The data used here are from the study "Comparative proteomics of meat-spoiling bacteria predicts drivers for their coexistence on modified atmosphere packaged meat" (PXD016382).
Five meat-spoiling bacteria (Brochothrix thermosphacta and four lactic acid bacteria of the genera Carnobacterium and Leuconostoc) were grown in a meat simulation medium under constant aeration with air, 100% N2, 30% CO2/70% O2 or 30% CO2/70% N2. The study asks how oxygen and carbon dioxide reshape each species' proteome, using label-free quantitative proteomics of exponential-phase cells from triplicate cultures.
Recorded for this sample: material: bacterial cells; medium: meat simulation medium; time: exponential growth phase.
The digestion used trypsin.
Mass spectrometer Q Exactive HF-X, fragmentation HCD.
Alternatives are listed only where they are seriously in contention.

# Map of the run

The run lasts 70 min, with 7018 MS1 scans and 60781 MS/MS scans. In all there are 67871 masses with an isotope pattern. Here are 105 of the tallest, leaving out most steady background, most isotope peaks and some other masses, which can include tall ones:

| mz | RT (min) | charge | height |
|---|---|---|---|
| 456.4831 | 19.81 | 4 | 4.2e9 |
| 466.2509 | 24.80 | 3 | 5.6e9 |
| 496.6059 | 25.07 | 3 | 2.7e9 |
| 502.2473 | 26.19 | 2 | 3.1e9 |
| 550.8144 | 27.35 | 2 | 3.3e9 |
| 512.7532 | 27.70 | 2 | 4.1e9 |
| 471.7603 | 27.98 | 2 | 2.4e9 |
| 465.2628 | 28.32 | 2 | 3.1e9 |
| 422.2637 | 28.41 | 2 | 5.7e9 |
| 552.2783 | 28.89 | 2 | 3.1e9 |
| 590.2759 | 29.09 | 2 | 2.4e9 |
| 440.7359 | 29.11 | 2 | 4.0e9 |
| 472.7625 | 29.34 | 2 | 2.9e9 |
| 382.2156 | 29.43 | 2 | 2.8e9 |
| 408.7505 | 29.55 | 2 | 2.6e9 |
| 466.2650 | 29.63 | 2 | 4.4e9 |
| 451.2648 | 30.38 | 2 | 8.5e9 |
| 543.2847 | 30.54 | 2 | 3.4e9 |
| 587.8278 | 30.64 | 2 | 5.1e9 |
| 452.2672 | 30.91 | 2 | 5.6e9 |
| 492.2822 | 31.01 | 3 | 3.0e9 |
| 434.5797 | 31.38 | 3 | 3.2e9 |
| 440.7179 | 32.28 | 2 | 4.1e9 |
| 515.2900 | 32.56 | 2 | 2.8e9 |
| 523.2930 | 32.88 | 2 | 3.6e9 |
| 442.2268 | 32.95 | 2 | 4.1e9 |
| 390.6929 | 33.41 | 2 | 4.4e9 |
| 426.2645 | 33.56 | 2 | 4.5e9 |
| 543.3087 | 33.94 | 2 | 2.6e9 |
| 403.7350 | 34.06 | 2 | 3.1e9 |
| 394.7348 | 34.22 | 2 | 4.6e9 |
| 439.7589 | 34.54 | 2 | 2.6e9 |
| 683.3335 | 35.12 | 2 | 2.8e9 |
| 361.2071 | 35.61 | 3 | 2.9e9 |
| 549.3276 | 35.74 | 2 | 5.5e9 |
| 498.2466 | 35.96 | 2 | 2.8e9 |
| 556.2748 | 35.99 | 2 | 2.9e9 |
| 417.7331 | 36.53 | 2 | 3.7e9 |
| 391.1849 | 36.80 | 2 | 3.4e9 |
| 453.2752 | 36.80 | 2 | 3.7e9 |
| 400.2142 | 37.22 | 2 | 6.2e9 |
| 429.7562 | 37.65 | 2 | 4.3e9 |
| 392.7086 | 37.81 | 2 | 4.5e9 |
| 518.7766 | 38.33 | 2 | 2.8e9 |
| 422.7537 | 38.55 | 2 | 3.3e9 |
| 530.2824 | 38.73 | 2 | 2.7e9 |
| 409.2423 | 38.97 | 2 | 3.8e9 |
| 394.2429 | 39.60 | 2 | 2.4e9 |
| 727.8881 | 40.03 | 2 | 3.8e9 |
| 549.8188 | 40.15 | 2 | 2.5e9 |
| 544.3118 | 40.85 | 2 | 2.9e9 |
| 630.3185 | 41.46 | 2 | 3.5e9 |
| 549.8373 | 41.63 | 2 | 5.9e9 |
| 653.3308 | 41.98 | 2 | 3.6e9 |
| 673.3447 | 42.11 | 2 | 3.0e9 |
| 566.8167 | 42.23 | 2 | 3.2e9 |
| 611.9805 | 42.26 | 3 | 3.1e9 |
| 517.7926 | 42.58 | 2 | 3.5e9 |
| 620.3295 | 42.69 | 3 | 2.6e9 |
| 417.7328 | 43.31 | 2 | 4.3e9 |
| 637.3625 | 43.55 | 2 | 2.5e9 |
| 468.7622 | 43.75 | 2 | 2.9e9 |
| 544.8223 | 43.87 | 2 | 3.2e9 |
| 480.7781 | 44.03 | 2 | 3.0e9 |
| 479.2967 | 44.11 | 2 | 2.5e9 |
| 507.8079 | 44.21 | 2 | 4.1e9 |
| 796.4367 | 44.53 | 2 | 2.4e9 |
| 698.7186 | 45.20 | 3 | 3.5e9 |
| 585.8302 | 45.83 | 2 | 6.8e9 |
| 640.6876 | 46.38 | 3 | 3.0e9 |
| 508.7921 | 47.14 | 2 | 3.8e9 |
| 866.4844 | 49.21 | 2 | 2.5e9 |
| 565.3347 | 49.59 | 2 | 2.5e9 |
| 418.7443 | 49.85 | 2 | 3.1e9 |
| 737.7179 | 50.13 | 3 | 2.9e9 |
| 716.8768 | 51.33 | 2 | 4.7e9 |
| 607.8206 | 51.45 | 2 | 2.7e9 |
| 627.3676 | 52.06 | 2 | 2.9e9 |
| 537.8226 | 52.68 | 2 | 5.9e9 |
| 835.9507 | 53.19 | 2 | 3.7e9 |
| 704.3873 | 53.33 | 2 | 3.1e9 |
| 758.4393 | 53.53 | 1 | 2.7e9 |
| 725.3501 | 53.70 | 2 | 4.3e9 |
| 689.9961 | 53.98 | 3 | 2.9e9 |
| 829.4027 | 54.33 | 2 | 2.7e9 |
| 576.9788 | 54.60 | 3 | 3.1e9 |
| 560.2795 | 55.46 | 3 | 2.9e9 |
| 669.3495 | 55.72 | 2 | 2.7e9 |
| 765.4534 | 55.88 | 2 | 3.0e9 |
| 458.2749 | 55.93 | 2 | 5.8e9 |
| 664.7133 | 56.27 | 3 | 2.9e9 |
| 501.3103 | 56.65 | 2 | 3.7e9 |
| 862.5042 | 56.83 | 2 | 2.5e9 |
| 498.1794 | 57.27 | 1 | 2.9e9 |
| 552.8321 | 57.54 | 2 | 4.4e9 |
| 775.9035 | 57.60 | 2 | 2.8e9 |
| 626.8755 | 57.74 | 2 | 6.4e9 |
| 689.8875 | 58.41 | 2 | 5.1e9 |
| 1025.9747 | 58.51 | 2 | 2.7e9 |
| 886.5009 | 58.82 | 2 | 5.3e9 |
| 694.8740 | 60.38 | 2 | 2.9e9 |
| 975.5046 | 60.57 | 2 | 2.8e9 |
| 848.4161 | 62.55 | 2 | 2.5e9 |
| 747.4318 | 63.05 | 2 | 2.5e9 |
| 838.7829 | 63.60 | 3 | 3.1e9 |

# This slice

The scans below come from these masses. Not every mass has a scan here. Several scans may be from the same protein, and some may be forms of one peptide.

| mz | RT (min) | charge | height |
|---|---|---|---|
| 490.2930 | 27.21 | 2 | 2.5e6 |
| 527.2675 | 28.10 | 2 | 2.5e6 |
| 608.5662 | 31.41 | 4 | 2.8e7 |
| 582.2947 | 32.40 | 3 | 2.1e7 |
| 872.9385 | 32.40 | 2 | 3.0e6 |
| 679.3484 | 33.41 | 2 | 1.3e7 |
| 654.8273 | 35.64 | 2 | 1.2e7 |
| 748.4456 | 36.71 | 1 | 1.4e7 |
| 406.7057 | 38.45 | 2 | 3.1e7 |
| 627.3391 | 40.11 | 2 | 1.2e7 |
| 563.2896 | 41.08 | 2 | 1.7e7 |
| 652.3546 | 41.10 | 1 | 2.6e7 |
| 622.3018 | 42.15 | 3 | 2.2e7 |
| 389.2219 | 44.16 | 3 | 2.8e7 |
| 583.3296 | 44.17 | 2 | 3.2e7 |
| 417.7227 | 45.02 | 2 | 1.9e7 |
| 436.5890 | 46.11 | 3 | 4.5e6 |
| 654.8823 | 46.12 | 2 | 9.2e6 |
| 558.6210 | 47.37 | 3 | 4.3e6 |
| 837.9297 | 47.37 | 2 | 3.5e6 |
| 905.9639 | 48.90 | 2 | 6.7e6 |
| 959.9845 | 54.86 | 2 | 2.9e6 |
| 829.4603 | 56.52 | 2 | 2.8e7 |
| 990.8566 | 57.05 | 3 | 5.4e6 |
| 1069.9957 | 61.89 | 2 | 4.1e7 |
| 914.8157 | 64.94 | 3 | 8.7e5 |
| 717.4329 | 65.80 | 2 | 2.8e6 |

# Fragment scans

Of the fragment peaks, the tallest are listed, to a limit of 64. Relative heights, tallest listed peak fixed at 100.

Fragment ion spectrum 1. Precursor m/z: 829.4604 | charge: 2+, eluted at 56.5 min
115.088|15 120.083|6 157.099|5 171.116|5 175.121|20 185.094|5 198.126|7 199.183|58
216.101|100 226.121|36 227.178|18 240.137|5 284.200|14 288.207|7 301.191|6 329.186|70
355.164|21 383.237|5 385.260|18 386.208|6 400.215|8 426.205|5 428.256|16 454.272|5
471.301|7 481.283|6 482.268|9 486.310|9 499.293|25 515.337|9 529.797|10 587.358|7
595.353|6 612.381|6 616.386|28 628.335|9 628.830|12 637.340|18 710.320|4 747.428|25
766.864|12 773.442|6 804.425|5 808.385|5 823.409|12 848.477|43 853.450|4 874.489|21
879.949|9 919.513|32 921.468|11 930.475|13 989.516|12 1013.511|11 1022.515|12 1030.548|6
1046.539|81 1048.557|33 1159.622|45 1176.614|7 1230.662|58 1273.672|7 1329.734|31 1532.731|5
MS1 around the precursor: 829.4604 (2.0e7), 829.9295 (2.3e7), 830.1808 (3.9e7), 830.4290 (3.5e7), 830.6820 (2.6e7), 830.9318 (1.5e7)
Peptide matches: {"TNIVAIGDTWTTPLR": "99%"}
Protein: Lipoprotein (KII88_09380, A0AB35G218)
Peak identities: b(2) = 216.101 | y(9) = 1046.539 | b(3) = 329.186 | y(11) = 1230.662 | y(10) = 1159.622 | y(12) = 1329.734 | b(5) = 499.293 | y(7) = 874.489 | y(1) = 175.121 | y(3) = 385.260 | b(4) = 428.256 | internal IVA = 284.200 | y(8) = 989.516 | b(5)-NH3 = 482.268 | y(4) = 486.310 | a(5) = 471.301 | y(5) = 587.358 | y(2) = 288.207 | a(3) = 301.191 | b(6) = 612.381 | y(6) = 773.442 | b(5)-H2O = 481.283 | b(6)-NH3 = 595.353 | internal VA = 171.116

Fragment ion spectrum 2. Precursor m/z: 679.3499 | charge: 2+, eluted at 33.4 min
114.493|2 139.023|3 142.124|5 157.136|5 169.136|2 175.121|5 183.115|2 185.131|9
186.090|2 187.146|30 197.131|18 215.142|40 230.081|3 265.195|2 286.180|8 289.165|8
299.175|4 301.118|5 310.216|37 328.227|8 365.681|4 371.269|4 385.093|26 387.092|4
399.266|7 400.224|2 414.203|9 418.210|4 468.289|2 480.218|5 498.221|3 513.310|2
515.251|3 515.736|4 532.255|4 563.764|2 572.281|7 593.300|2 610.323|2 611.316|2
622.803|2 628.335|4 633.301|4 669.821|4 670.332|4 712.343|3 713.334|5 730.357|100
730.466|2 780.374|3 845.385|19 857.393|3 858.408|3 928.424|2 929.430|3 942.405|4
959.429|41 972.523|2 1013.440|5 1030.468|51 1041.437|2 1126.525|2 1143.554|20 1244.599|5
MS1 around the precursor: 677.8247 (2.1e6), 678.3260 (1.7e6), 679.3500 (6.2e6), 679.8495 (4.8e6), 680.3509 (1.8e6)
Peptide matches: {"ITIANDPTNENR": "99%"}
Protein: Lipoprotein (KII88_09380, A0AB35G218)
Peak identities: y(6) = 730.357 | y(9) = 1030.468 | y(8) = 959.429 | b(2) = 215.142 | b(3)-H2O = 310.216 | a(2) = 187.146 | y(10) = 1143.554 | y(7) = 845.385 | b(2)-H2O = 197.131 | internal IA = 185.131 | internal IAND = 414.203 | y(2) = 289.165 | internal TIA = 286.180 | b(3) = 328.227 | b(4) = 399.266 | y(10)²⁺ = 572.281 | y(11) = 1244.599 | y(9)-NH3 = 1013.440 | y(6)-NH3 = 713.334 | y(8)²⁺ = 480.218 | internal IA-CO = 157.136 | internal AND = 301.118 | y(1) = 175.121 | y(6)²⁺ = 365.681 | y(4) = 532.255 | internal IAN = 299.175 | y(5) = 633.301 | y(3) = 418.210 | b(6) = 628.335 | y(8)-NH3 = 942.405 | y(9)²⁺ = 515.736 | a(4) = 371.269 | internal ND = 230.081 | y(6)-H2O = 712.343 | b(6)-NH3 = 611.316 | y(10)-NH3²⁺ = 563.764 | internal TIAN = 400.224 | b(5) = 513.310 | y(10)-NH3 = 1126.525 | internal AN = 186.090 | y(11)²⁺ = 622.803 | b(6)-H2O = 610.323

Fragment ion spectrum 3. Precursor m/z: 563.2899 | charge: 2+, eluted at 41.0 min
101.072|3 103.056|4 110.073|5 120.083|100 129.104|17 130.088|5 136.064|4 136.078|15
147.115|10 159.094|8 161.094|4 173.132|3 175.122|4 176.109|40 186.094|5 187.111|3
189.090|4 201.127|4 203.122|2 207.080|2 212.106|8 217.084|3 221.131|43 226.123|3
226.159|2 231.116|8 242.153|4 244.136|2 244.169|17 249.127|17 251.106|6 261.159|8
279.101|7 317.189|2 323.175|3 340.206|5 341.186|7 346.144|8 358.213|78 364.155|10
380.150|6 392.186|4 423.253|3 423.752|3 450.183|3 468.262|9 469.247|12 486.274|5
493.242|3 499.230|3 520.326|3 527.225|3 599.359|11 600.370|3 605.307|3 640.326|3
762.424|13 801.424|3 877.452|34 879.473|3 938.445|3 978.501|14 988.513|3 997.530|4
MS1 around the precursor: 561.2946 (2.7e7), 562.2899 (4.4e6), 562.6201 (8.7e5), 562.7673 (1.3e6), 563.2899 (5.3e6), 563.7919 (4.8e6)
Peptide matches: {"FTDYLQPNK": "99%"}
Protein: Lipoprotein (KII88_09380, A0AB35G218)
Peak identities: imm. F = 120.083 | y(3) = 358.213 | a(2) = 221.131 | y(7) = 877.452 | y(1)-H2O = 129.104 | b(2) = 249.127 | imm. Y = 136.078 | y(8) = 978.501 | y(6) = 762.424 | y(4)-NH3 = 469.247 | y(5) = 599.359 | b(3) = 364.155 | y(1) = 147.115 | y(4)-H2O = 468.262 | b(3)-H2O = 346.144 | internal PN = 212.106 | y(2) = 261.159 | b(2)-H2O = 231.116 | y(3)-NH3 = 341.186 | internal DY = 279.101 | internal TDY = 380.150 | internal DY-CO = 251.106 | y(1)-NH3 = 130.088 | y(4) = 486.274 | internal DYL = 392.186 | internal LQ = 242.153 | internal TD-CO = 189.090 | internal QP = 226.123 | internal TD = 217.084 | imm. Q = 101.072 | b(4) = 527.225 | y(2)-NH3 = 244.136

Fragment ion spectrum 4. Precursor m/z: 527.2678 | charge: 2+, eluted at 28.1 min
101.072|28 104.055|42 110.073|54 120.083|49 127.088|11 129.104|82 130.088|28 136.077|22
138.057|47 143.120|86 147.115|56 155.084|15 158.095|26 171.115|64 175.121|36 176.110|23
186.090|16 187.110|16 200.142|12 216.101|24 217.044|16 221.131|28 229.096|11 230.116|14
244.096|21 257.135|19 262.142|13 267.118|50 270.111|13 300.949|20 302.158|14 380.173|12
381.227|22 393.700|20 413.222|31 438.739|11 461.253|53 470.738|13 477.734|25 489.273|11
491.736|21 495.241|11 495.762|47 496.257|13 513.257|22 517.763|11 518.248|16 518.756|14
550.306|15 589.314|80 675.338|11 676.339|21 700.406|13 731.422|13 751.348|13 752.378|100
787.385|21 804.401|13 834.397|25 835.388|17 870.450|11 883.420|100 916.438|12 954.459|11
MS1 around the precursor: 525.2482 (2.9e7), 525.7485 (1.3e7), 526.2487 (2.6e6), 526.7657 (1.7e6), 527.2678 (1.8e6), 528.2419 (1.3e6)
Peptide matches: {"AVMYQGQTR": "99%"}
Protein: MFS transporter (KII88_03300, A0AB35FYY6)
Peak identities: y(6) = 752.378 | y(7) = 883.420 | a(2) = 143.120 | y(5) = 589.314 | b(2) = 171.115 | y(4) = 461.253 | imm. M = 104.055 | y(1) = 175.121 | imm. Q = 101.072 | y(1)-NH3 = 158.095 | imm. Y = 136.077 | b(3) = 302.158 | precursor-NH3²⁺ = 518.756

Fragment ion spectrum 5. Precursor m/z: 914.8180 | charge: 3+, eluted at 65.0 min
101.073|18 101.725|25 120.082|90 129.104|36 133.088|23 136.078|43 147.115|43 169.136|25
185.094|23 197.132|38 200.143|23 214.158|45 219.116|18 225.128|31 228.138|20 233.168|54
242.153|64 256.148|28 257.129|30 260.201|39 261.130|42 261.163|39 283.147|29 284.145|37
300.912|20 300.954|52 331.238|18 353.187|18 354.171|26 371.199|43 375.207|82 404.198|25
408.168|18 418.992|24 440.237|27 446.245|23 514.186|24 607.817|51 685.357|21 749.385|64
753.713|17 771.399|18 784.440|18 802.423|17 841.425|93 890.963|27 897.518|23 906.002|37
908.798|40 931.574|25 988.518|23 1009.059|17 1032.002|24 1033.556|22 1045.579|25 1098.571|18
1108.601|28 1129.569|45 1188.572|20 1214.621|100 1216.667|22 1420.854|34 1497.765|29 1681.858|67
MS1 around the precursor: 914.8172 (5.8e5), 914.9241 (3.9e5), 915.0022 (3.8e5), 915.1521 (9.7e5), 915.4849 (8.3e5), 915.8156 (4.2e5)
Peptide matches: {"IFNLANAAFVPSPWPESVFEHELK": "90%"}
Protein: [Ribosomal protein bS18]-alanine N-acetyltransferase (rimI, A0AB35G1A7)
Peak identities: y(10) = 1214.621 | y(14)²⁺ = 841.425 | imm. F = 120.082 | b(3) = 375.207 | y(14) = 1681.858 | y(12)²⁺ = 749.385 | a(2) = 233.168 | y(10)²⁺ = 607.817 | y(1) = 147.115 | y(2) = 260.201 | b(2) = 261.163 | y(1)-H2O = 129.104 | internal ANA = 257.129 | y(12) = 1497.765 | y(15)²⁺ = 890.963 | internal NAAF = 404.198 | internal FNLA = 446.245 | y(8) = 988.518 | y(6) = 802.423

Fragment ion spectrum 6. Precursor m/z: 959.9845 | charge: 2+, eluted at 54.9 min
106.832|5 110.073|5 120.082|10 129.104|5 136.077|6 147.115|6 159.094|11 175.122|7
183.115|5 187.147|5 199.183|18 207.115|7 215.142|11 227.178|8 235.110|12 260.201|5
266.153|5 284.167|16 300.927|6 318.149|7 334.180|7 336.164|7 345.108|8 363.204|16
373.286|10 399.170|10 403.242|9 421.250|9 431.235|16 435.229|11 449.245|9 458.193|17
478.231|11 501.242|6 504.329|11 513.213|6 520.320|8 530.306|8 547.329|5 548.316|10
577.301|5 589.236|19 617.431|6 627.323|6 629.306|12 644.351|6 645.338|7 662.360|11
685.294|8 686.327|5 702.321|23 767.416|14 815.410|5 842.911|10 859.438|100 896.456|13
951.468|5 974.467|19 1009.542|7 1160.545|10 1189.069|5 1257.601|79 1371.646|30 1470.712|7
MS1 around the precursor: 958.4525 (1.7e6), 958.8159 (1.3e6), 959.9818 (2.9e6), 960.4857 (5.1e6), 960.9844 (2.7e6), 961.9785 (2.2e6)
Peptide matches: {"LTSFVNPWDPNAVDTSR": "99%"}
Protein: Probable peptidoglycan glycosyltransferase FtsW (KII88_06900, A0AB35G0G7)
Peak identities: y(8) = 859.438 | y(11) = 1257.601 | y(12) = 1371.646 | y(9) = 974.467 | b(3)-H2O = 284.167 | b(4)-H2O = 431.235 | y(3) = 363.204 | internal SF = 235.110 | y(11)²⁺ = 629.306 | b(2) = 215.142 | y(4) = 478.231 | internal TSFV = 435.229 | b(6) = 662.360 | imm. W = 159.094 | imm. F = 120.082 | y(10) = 1160.545 | internal PWD = 399.170 | b(5) = 548.316 | a(4) = 421.250 | b(4) = 449.245 | b(5)-H2O = 530.306 | a(5) = 520.320 | y(1) = 175.122 | internal SFV = 334.180 | internal SF-CO = 207.115 | y(13) = 1470.712 | b(6)-NH3 = 645.338 | internal NPWD = 513.213 | b(6)-H2O = 644.351 | precursor-NH3²⁺ = 951.468 | y(12)²⁺ = 686.327 | a(2) = 187.147 | y(5) = 577.301

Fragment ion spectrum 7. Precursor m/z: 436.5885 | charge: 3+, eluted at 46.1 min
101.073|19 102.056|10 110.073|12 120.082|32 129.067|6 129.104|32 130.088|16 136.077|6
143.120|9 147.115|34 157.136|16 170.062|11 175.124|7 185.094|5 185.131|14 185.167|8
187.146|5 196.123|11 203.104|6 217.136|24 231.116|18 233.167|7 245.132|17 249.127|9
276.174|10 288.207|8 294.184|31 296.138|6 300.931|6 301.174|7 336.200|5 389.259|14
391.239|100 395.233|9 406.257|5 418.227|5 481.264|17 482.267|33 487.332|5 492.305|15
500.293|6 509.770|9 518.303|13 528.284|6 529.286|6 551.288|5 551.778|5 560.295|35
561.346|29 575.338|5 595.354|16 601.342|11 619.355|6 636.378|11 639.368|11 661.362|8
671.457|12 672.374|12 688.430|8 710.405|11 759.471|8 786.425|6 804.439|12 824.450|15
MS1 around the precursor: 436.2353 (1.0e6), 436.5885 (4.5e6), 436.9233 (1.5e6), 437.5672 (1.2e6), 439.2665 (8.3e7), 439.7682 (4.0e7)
Peptide matches: {"KFLETQGIPFK": "99%"}
Protein: Glutaredoxin-like protein NrdH (nrdH, A0AB35G066)
Peak identities: y(3) = 391.239 | y(1) = 147.115 | imm. F = 120.082 | y(1)-H2O = 129.104 | y(2) = 294.184 | y(5) = 561.346 | internal PF-CO = 217.136 | imm. Q = 101.073 | internal PF = 245.132 | y(1)-NH3 = 130.088 | b(3) = 389.259 | b(4) = 518.303 | y(6)-NH3 = 672.374 | b(7) = 804.439 | y(3)²⁺ = 196.123 | b(5)-H2O = 601.342 | imm. E = 102.056 | b(2) = 276.174 | b(5)-H2O²⁺ = 301.174 | b(5) = 619.355 | b(7)-H2O = 786.425 | b(4)-H2O = 500.293

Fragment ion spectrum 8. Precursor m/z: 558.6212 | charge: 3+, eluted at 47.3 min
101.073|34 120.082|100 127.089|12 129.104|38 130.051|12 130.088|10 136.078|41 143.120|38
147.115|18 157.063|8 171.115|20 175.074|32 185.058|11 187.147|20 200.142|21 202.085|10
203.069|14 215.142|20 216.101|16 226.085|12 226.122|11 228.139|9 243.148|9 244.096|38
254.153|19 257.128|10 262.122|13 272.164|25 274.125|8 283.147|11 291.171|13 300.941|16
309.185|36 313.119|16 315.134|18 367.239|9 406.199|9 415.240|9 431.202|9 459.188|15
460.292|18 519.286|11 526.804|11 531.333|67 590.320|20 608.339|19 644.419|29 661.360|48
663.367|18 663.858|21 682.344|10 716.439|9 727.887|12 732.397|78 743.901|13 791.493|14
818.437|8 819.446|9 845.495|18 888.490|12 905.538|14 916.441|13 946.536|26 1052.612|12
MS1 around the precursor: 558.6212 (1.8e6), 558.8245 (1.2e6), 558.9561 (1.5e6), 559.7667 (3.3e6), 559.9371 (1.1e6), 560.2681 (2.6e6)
Peptide matches: {"DSQQYFNFIAANKK": "99%"}
Protein: Lipoprotein (KII88_09380, A0AB35G218)
Peak identities: imm. F = 120.082 | y(5) = 531.333 | imm. Y = 136.078 | y(1)-H2O = 129.104 | imm. Q = 101.073 | a(2) = 175.074 | y(6) = 644.419 | y(11)-NH3²⁺ = 663.858 | y(10)²⁺ = 608.339 | y(4) = 460.292 | y(1) = 147.115 | b(3)-H2O = 313.119 | b(4) = 459.188 | y(8) = 905.538 | b(2) = 203.069 | y(7) = 791.493 | y(9) = 1052.612 | y(12)-NH3²⁺ = 727.887 | y(9)²⁺ = 526.804 | b(2)-H2O = 185.058 | internal AAN = 257.128 | y(1)-NH3 = 130.088
Likely co-fragmented peptide: GITLAAAIDSGK/2 at m/z 558.82, with b(2) = 171.115 | b(3) = 272.164 | y(3) = 291.171 | y(4) = 406.199 | y(5) = 519.286 | y(6) = 590.320 | y(7) = 661.360 | y(8) = 732.397 | y(10) = 946.536

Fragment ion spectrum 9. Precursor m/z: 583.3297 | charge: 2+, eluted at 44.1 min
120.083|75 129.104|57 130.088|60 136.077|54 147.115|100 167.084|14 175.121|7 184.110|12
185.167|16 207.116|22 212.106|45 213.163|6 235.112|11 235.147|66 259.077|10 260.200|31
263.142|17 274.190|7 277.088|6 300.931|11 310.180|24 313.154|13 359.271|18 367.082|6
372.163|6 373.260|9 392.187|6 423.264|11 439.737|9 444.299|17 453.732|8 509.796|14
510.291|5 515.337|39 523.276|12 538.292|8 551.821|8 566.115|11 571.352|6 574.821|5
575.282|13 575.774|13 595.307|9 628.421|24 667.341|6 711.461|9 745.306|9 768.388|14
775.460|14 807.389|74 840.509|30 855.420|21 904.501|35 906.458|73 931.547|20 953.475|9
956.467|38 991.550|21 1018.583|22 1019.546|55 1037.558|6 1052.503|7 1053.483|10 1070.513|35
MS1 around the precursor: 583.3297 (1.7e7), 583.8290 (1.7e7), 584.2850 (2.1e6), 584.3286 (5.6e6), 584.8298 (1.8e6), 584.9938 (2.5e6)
Peptide matches: {"FSGFRPDVLK": "99%"}
Protein: Glutaredoxin-like protein NrdH (nrdH, A0AB35G066)
Peak identities: y(1) = 147.115 | imm. F = 120.083 | b(7) = 807.389 | b(8) = 906.458 | y(1)-NH3 = 130.088 | y(1)-H2O = 129.104 | b(9) = 1019.546 | y(2) = 260.200 | y(9) = 1018.583 | a(2) = 207.116 | a(9) = 991.550 | y(8) = 931.547 | y(3) = 359.271 | internal VL-CO = 185.167 | y(9)²⁺ = 509.796 | b(2) = 235.112 | b(5) = 595.307 | b(8)²⁺ = 453.732 | internal VL = 213.163 | y(5) = 571.352 | precursor-NH3²⁺ = 574.821
Likely co-fragmented peptide: YVEM(ox)IAAVVR/2 at m/z 583.82, with y(1) = 175.121 | b(2) = 263.142 | y(2) = 274.190 | y(3) = 373.260 | b(3) = 392.187 | y(4) = 444.299 | y(5) = 515.337 | y(6) = 628.421 | y(7) = 775.460 | y(8) = 904.501

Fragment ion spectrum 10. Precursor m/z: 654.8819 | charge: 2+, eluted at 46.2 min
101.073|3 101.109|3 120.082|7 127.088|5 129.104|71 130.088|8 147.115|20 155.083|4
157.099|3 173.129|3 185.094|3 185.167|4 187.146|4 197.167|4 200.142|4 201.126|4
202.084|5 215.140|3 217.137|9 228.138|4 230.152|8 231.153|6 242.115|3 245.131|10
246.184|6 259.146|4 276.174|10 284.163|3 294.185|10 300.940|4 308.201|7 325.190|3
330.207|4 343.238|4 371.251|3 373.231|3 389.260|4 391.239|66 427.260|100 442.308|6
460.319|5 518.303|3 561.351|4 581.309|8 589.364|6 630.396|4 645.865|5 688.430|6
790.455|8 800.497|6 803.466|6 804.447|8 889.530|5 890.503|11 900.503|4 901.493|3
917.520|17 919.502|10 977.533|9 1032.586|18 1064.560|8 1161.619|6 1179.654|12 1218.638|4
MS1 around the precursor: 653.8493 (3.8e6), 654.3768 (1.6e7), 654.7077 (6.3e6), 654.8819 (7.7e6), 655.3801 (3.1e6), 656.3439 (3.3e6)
Peptide matches: {"KFLETQGIPFK at M+1": "99%"}
Protein: Glutaredoxin-like protein NrdH (nrdH, A0AB35G066)
Peak identities: y(1)-H2O = 129.104 | y(3) = 391.239 | y(1) = 147.115 | y(9) = 1032.586 | b(8) = 917.520 | y(10) = 1179.654 | y(8) = 919.502 | y(2) = 294.185 | b(2) = 276.174 | y(1)-NH3 = 130.088 | y(7) = 790.455 | imm. F = 120.082 | a(8) = 889.530 | precursor-NH3²⁺ = 645.865 | b(3) = 389.260 | y(5) = 561.351 | b(2)-NH3 = 259.146 | y(3)-H2O = 373.231 | b(3)-H2O = 371.251 | y(8)-H2O = 901.493 | b(4) = 518.303 | a(1) = 101.109 | imm. Q = 101.073

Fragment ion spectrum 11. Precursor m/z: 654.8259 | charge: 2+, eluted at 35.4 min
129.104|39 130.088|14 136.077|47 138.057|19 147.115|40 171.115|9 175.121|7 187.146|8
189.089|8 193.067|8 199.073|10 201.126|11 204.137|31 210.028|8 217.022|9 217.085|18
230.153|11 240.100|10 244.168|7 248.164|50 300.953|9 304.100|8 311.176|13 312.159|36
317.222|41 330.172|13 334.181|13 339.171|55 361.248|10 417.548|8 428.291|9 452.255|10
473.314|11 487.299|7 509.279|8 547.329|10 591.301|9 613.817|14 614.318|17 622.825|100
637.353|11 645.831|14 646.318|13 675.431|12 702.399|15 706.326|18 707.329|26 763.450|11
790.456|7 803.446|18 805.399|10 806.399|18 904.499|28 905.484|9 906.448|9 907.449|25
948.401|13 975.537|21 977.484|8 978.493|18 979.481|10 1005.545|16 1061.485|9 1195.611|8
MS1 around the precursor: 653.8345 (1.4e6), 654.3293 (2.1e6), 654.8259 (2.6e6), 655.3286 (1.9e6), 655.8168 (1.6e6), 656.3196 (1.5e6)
Peptide matches: {"(fo)-M(ox)QSQDKWITK": "85%"}
Protein: MFS transporter (KII88_03300, A0AB35FYY6)
Peak identities: precursor-CH4SO²⁺ = 622.825 | y(2) = 248.164 | y(1) = 147.115 | y(1)-H2O = 129.104 | y(8) = 1005.545 | y(1)-NH3 = 130.088 | b(7) = 948.401 | y(5) = 675.431 | y(2)-H2O = 230.153 | y(3) = 361.248 | b(2)-CH4SO = 240.100 | y(4) = 547.329 | b(8) = 1061.485 | b(2) = 304.100 | y(6) = 790.456

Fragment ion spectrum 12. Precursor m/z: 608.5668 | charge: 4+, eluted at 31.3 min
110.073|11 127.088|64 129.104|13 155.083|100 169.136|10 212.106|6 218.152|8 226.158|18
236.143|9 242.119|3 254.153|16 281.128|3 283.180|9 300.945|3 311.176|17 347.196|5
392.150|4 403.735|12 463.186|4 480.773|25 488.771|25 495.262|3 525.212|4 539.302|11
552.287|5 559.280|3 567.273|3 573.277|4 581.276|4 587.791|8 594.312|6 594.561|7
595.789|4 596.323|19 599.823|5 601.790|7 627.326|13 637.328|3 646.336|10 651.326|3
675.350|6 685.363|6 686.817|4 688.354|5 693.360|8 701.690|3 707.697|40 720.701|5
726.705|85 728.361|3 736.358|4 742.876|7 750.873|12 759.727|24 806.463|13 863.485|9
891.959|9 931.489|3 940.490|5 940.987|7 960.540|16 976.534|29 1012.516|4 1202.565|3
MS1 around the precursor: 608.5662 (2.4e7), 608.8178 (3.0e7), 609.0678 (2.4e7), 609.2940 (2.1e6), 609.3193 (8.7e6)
Peptide matches: unassigned

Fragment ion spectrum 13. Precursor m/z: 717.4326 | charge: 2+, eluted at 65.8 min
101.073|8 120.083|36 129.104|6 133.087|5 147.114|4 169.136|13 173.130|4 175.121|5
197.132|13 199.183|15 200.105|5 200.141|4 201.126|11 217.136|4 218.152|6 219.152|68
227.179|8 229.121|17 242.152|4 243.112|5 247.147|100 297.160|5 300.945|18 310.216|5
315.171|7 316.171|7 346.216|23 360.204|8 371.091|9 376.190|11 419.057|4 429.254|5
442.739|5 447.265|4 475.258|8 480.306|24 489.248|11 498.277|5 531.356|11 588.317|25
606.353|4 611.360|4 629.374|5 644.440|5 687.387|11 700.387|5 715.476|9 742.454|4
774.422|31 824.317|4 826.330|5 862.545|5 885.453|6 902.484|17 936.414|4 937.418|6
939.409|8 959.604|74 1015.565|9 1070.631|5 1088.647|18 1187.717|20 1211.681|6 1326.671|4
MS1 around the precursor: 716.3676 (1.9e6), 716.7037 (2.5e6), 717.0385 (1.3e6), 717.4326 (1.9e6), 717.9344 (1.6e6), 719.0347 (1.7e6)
Peptide matches: {"VFVEPFALSLLAK": "99%"}
Protein: MFS transporter (KII88_03300, A0AB35FYY6)
Peak identities: b(2) = 247.147 | y(9) = 959.604 | a(2) = 219.152 | imm. F = 120.083 | y(9)²⁺ = 480.306 | b(3) = 346.216 | y(11) = 1187.717 | y(10) = 1088.647 | internal VE = 229.121 | internal LL-CO = 199.183 | internal FVE = 376.190 | y(2)-NH3 = 201.126 | y(5) = 531.356 | y(7) = 715.476 | internal LL = 227.179 | b(4) = 475.258 | internal PFA = 316.171 | y(2) = 218.152 | y(1)-H2O = 129.104 | internal PFAL = 429.254 | internal PFALSL = 629.374 | y(8) = 862.545 | y(6) = 644.440 | y(10)-H2O = 1070.631 | y(1) = 147.114 | a(4) = 447.265 | y(2)-H2O = 200.141

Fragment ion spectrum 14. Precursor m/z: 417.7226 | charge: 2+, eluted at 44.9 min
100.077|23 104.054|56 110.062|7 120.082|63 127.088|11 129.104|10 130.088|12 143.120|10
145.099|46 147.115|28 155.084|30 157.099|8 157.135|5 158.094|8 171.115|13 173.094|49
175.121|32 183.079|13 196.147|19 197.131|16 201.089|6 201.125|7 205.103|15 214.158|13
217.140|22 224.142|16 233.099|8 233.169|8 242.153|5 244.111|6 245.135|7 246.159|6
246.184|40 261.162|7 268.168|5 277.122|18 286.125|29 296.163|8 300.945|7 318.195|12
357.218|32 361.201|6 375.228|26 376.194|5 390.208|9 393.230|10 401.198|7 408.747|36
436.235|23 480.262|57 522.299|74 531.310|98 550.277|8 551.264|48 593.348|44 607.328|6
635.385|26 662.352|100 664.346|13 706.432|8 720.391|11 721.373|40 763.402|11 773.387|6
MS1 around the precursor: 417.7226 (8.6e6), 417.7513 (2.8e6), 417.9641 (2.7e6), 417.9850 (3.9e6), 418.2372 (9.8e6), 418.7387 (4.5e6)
Peptide matches: {"ATMLGWR": "99%"}
Protein: MFS transporter (KII88_03300, A0AB35FYY6)
Peak identities: y(5) = 662.352 | y(4) = 531.310 | imm. M = 104.054 | b(2) = 173.094 | a(2) = 145.099 | y(1) = 175.121 | b(2)-H2O = 155.084 | b(3)-H2O = 286.125 | y(6) = 763.402 | y(1)-NH3 = 158.094 | y(3)-NH3 = 401.198 | y(2) = 361.201

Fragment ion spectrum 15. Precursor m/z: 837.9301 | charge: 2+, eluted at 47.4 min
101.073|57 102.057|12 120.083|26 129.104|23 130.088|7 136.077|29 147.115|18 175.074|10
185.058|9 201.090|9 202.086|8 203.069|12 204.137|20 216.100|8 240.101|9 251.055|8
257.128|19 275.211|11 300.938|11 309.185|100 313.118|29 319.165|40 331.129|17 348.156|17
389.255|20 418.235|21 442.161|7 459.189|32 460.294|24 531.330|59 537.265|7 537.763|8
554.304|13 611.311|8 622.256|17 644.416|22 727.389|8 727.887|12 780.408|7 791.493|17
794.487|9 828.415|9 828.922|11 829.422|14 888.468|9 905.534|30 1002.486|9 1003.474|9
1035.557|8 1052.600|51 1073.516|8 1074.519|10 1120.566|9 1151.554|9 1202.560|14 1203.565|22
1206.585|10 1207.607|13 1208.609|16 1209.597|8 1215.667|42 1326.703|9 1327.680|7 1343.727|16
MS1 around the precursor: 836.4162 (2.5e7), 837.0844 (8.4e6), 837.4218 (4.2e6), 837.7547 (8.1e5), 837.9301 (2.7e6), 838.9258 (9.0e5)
Peptide matches: {"DSQQYFNFIAANKK at M+1": "99%"}
Protein: Lipoprotein (KII88_09380, A0AB35G218)
Peak identities: y(5) = 531.330 | imm. Q = 101.073 | y(9) = 1052.600 | y(10) = 1215.667 | b(4) = 459.189 | y(8) = 905.534 | imm. Y = 136.077 | b(3)-H2O = 313.118 | imm. F = 120.083 | y(4) = 460.294 | y(1)-H2O = 129.104 | y(6) = 644.416 | y(3) = 389.255 | internal QQ = 257.128 | y(1) = 147.115 | b(3) = 331.129 | b(5) = 622.256 | y(7) = 791.493 | y(11) = 1343.727 | precursor-NH3²⁺ iso1 = 829.422 | y(12)-NH3²⁺ = 727.887 | b(2) = 203.069 | y(2) = 275.211 | precursor-NH3²⁺ = 828.922 | a(2) = 175.074 | b(2)-H2O = 185.058 | y(11)-NH3 = 1326.703 | precursor-H2O²⁺ = 828.415 | internal SQ = 216.100 | b(4)-NH3 = 442.161 | y(1)-NH3 = 130.088

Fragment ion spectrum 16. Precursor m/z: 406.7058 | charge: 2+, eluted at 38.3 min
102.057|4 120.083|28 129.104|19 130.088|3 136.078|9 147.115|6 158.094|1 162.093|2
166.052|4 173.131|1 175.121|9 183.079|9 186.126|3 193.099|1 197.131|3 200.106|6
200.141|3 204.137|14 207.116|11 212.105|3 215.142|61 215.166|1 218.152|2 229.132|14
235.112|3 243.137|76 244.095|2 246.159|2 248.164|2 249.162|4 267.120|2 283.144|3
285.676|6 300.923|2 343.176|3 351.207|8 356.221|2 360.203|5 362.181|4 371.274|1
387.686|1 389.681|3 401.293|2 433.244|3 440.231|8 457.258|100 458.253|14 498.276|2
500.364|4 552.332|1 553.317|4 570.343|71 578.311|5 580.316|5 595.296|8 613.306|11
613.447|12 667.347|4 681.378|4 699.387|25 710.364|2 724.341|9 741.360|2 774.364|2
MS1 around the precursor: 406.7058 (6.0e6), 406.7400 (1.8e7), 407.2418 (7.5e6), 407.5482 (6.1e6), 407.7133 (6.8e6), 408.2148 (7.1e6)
Peptide matches: {"ANEFFGK": "90%"}
Protein: isochorismate synthase (MX635_02480, A0AAW8RAE1, Carnobacterium divergens)
Peak identities: imm. F = 120.083 | y(1)-H2O = 129.104 | y(2) = 204.137 | y(6)-NH3 = 724.341 | y(3) = 351.207 | y(1) = 147.115 | y(6)-H2O²⁺ = 362.181 | imm. E = 102.057 | y(2)-H2O = 186.126 | y(1)-NH3 = 130.088 | y(4) = 498.276 | y(6) = 741.360 | a(2) = 158.094
Likely co-fragmented peptide: LELPNAR/2 at m/z 406.74, with y(1) = 175.121 | b(2) = 243.137 | y(2) = 246.159 | b(3) = 356.221 | y(3) = 360.203 | y(4) = 457.258 | y(5) = 570.343 | y(6) = 699.387

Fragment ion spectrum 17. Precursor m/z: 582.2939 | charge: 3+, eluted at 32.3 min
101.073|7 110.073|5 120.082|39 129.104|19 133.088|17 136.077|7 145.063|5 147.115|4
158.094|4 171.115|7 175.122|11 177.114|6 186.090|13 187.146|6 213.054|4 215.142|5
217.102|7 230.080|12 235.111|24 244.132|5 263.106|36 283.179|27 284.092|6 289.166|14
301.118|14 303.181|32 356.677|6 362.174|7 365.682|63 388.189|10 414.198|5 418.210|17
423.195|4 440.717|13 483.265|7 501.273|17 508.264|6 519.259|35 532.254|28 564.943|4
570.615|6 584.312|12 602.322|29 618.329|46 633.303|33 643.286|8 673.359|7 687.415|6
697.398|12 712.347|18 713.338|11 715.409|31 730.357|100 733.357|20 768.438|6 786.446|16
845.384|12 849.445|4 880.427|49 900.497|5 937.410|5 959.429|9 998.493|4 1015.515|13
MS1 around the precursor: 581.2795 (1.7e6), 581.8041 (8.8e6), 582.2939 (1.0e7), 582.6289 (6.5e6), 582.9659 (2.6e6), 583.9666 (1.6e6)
Relative to scan 2, the neutral mass is about 387.17 Da heavier. The peaks in common include that scan's y(2), y(3), y(4), y(5), y(6), y(6)²⁺, y(7) and y(8). Shifted by that mass: that scan's b(2) to 602.322 (b(6) here), b(3) to 715.409 (b(7) here), b(4) to 786.446 (b(8) here), b(5) to 900.497 (b(9) here), b(6) to 1015.515 (b(10) here).
Peptide matches: {"SGDKITIANDPTNENR": "99%"}
Protein: Lipoprotein (KII88_09380, A0AB35G218)
Peak identities: y(6) = 730.357 | y(6)²⁺ = 365.682 | y(5) = 633.303 | b(7) = 715.409 | b(6) = 602.322 | y(4) = 532.254 | y(6)-H2O = 712.347 | y(3) = 418.210 | b(5) = 501.273 | b(8) = 786.446 | y(2) = 289.166 | internal AND = 301.118 | internal AN = 186.090 | b(10) = 1015.515 | internal ND = 230.080 | y(7) = 845.384 | b(6)-H2O = 584.312 | b(7)-H2O = 697.398 | y(1) = 175.122 | b(4) = 388.189 | y(8) = 959.429 | b(5)-H2O = 483.265 | internal IT-CO = 187.146 | y(6)-H2O²⁺ = 356.677 | b(10)²⁺ = 508.264 | a(7) = 687.415 | b(8)-H2O = 768.438 | b(2) = 145.063 | b(9) = 900.497 | internal DK = 244.132 | internal IT = 215.142 | b(10)-NH3 = 998.493 | y(7)²⁺ = 423.195 | y(1)-NH3 = 158.094

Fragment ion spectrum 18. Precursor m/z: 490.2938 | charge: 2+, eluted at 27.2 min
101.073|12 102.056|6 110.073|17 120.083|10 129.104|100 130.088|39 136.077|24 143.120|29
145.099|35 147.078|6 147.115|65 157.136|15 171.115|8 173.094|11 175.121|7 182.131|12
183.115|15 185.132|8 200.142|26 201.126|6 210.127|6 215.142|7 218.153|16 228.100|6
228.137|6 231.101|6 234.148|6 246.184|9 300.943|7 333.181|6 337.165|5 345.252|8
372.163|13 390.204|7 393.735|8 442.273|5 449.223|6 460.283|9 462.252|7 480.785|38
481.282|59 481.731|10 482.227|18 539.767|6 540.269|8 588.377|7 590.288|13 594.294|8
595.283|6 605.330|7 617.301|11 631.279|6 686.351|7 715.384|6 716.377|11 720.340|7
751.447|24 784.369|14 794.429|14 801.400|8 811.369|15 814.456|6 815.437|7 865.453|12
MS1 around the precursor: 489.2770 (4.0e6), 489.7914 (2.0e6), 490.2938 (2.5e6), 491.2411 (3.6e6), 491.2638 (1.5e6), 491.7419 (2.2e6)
Peptide matches: {"QVYKDVVK at M+1": "99%"}
Protein: Lipoprotein (KII88_09380, A0AB35G218)
Peak identities: y(1)-H2O = 129.104 | y(1) = 147.115 | precursor-NH3²⁺ = 481.282 | y(1)-NH3 = 130.088 | precursor-H2O²⁺ = 480.785 | a(2) = 200.142 | imm. Y = 136.077 | y(6) = 751.447 | a(1) = 101.073 | b(6)-NH3 = 716.377 | b(5)-NH3 = 617.301 | y(2) = 246.184 | y(4) = 460.283 | y(3) = 345.252 | b(7)-NH3 = 815.437 | y(5) = 588.377 | b(7)-H2O = 814.456 | b(6)-H2O = 715.384 | b(2) = 228.137 | b(2)-H2O = 210.127 | y(4)-H2O = 442.273

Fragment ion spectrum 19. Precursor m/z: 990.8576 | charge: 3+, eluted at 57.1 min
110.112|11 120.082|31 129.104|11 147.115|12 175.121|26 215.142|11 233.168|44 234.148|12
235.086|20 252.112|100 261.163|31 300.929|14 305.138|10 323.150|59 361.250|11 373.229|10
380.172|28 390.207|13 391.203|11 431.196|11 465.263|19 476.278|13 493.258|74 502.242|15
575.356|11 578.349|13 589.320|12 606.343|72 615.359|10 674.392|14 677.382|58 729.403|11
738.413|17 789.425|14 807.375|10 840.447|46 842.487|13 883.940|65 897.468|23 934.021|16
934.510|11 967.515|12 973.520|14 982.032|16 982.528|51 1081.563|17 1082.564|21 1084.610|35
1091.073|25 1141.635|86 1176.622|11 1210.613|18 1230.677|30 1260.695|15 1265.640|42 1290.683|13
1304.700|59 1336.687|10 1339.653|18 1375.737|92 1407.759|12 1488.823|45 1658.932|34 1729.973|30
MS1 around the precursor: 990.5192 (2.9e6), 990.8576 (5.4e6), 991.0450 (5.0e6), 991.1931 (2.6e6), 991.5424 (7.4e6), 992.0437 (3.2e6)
Peptide matches: {"FLETQGIPFKEINIEENTQYVDTLK at M+1": "98%"}
Protein: Glutaredoxin-like protein NrdH (nrdH, A0AB35G066)
Peak identities: y(14)²⁺ = 840.447 | a(2) = 233.168 | b(2) = 261.163 | imm. F = 120.082 | y(18)²⁺ = 1091.073 | y(18)-NH3²⁺ = 1082.564 | y(10) = 1210.613 | y(11) = 1339.653 | y(6) = 738.413 | y(9) = 1081.563 | b(7) = 789.425 | b(11) = 1290.683 | b(3) = 390.207 | y(4) = 476.278 | y(8) = 967.515 | y(1) = 147.115 | y(3) = 361.250 | y(1)-H2O = 129.104

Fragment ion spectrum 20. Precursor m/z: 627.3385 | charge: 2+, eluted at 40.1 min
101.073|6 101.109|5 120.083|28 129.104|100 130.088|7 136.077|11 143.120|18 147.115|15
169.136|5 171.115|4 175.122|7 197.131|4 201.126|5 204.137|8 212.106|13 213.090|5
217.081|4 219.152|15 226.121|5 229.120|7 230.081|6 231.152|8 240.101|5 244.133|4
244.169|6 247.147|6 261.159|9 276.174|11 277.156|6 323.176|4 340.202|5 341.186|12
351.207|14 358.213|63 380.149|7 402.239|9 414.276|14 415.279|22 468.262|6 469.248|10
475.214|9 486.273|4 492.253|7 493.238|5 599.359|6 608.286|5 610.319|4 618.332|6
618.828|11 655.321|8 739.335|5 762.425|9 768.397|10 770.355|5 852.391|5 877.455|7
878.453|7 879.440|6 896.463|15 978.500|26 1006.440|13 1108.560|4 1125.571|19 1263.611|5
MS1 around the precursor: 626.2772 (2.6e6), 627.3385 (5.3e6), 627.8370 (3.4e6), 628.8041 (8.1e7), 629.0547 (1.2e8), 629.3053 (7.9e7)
Compared with scan 3, this peptide measures about 128.10 Da heavier. The peaks in common include scan 3's y(1), y(2), y(3), y(4), y(5), y(6), y(7) and y(8). Shifted by that mass: that scan's b(3) to 492.253 (b(4) here), b(4) to 655.321 (b(5) here).
Peptide matches: {"KFTDYLQPNK": "99%"}
Protein: Lipoprotein (KII88_09380, A0AB35G218)
Peak identities: y(1)-H2O = 129.104 | y(3) = 358.213 | imm. F = 120.083 | y(8) = 978.500 | y(9) = 1125.571 | b(7) = 896.463 | y(1) = 147.115 | internal PN = 212.106 | y(3)-NH3 = 341.186 | b(2) = 276.174 | imm. Y = 136.077 | precursor-NH3²⁺ = 618.828 | y(4)-NH3 = 469.248 | b(6) = 768.397 | y(2) = 261.159 | y(6) = 762.425 | b(5) = 655.321 | y(1)-NH3 = 130.088 | b(4) = 492.253 | internal TDY = 380.149 | b(7)-H2O = 878.453 | y(7) = 877.455 | internal YL = 277.156 | precursor-H2O²⁺ = 618.332 | imm. Q = 101.073 | y(5) = 599.359 | y(4)-H2O = 468.262 | b(7)-NH3 = 879.440 | y(3)-H2O = 340.202 | internal TDYL = 493.238 | a(1) = 101.109 | internal QP = 226.121 | y(4) = 486.273 | y(2)-NH3 = 244.133

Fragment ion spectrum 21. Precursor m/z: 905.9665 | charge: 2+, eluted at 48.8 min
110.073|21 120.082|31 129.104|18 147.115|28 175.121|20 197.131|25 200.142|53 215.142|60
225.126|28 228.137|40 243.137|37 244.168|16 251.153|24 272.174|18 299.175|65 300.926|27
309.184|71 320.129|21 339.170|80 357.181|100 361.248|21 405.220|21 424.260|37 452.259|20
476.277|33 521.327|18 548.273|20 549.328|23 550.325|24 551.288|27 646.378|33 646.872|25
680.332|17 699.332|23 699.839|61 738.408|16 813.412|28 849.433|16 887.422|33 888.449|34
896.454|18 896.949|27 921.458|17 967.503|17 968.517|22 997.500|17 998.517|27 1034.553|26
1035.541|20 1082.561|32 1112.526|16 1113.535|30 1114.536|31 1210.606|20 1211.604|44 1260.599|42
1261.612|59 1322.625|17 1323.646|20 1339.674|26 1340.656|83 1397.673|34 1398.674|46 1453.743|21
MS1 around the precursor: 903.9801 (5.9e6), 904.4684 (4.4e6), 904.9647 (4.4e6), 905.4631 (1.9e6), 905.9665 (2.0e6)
Peptide matches: {"EINIEEN(deam)TQYVDTLK at M+1": "55%", "EINIEENTQYVDTLK at M+2": "20%", "EINIEENTQ(deam)YVDTLK at M+1": "15%"}
Protein: Glutaredoxin-like protein NrdH (nrdH, A0AB35G066)
Peak identities for the first candidate: b(3) = 357.181 | b(3)-H2O = 339.170 | a(2) = 215.142 | b(2) = 243.137 | y(4) = 476.277 | y(1) = 147.115 | b(2)-H2O = 225.126 | precursor-H2O²⁺ iso1 = 896.949 | y(3) = 361.248 | b(4)-H2O = 452.259 | y(1)-H2O = 129.104 | precursor-H2O²⁺ = 896.454 | y(11)-H2O = 1322.625 | y(6) = 738.408

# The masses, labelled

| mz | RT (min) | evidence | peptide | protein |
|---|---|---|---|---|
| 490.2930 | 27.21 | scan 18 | QVYKDVVK at M+1 | Lipoprotein (A0AB35G218) |
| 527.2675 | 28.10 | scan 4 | AVMYQGQTR | MFS transporter (A0AB35FYY6) |
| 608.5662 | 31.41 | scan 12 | unknown | - |
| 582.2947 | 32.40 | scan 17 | SGDKITIANDPTNENR | Lipoprotein (A0AB35G218) |
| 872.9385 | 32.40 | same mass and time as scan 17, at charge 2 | SGDKITIANDPTNENR | Lipoprotein (A0AB35G218) |
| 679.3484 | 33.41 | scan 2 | ITIANDPTNENR | Lipoprotein (A0AB35G218) |
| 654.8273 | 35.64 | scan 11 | (fo)-M(ox)QSQDKWITK | MFS transporter (A0AB35FYY6) |
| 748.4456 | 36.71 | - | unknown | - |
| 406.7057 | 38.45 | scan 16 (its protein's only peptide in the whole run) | ANEFFGK | isochorismate synthase (A0AAW8RAE1) (rests on one peptide) |
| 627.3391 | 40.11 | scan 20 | KFTDYLQPNK | Lipoprotein (A0AB35G218) |
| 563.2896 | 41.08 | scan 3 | FTDYLQPNK | Lipoprotein (A0AB35G218) |
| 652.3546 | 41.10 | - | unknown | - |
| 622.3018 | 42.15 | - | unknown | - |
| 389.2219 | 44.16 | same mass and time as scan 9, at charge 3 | FSGFRPDVLK | nrdH |
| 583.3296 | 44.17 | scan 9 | FSGFRPDVLK | nrdH |
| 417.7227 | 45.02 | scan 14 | ATMLGWR | MFS transporter (A0AB35FYY6) |
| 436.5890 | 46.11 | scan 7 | KFLETQGIPFK | nrdH |
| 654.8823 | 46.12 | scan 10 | KFLETQGIPFK at M+1 | nrdH |
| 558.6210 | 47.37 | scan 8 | DSQQYFNFIAANKK | Lipoprotein (A0AB35G218) |
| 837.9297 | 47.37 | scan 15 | DSQQYFNFIAANKK at M+1 | Lipoprotein (A0AB35G218) |
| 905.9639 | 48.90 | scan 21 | EINIEEN(deam)TQYVDTLK at M+1 (uncertain) | nrdH |
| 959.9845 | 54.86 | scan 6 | LTSFVNPWDPNAVDTSR | Probable peptidoglycan glycosyltransferase FtsW (A0AB35G0G7) |
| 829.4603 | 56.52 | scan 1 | TNIVAIGDTWTTPLR | Lipoprotein (A0AB35G218) |
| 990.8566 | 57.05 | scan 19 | FLETQGIPFKEINIEENTQYVDTLK at M+1 | nrdH |
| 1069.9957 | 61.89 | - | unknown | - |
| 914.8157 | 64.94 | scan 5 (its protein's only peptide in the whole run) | IFNLANAAFVPSPWPESVFEHELK | rimI (rests on one peptide) |
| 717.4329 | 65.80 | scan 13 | VFVEPFALSLLAK | MFS transporter (A0AB35FYY6) |

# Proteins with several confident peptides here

- Scans 1, 2, 3, 8, 15, 17, 18 and 20: 7 peptides of Lipoprotein (KII88_09380, A0AB35G218). These scans cover residues 70-79, 106-120, 134-149, 228-241 and 246-253 of its 280 residues.
- Scans 4, 11, 13 and 14: 4 peptides of MFS transporter (KII88_03300, A0AB35FYY6). These scans cover residues 1-10, 121-136 and 346-358 of its 397 residues.
- Scans 7, 9, 10, 19 and 21: 4 peptides of Glutaredoxin-like protein NrdH (nrdH, A0AB35G066). These scans cover residues 20-45 and 63-72 of its 76 residues.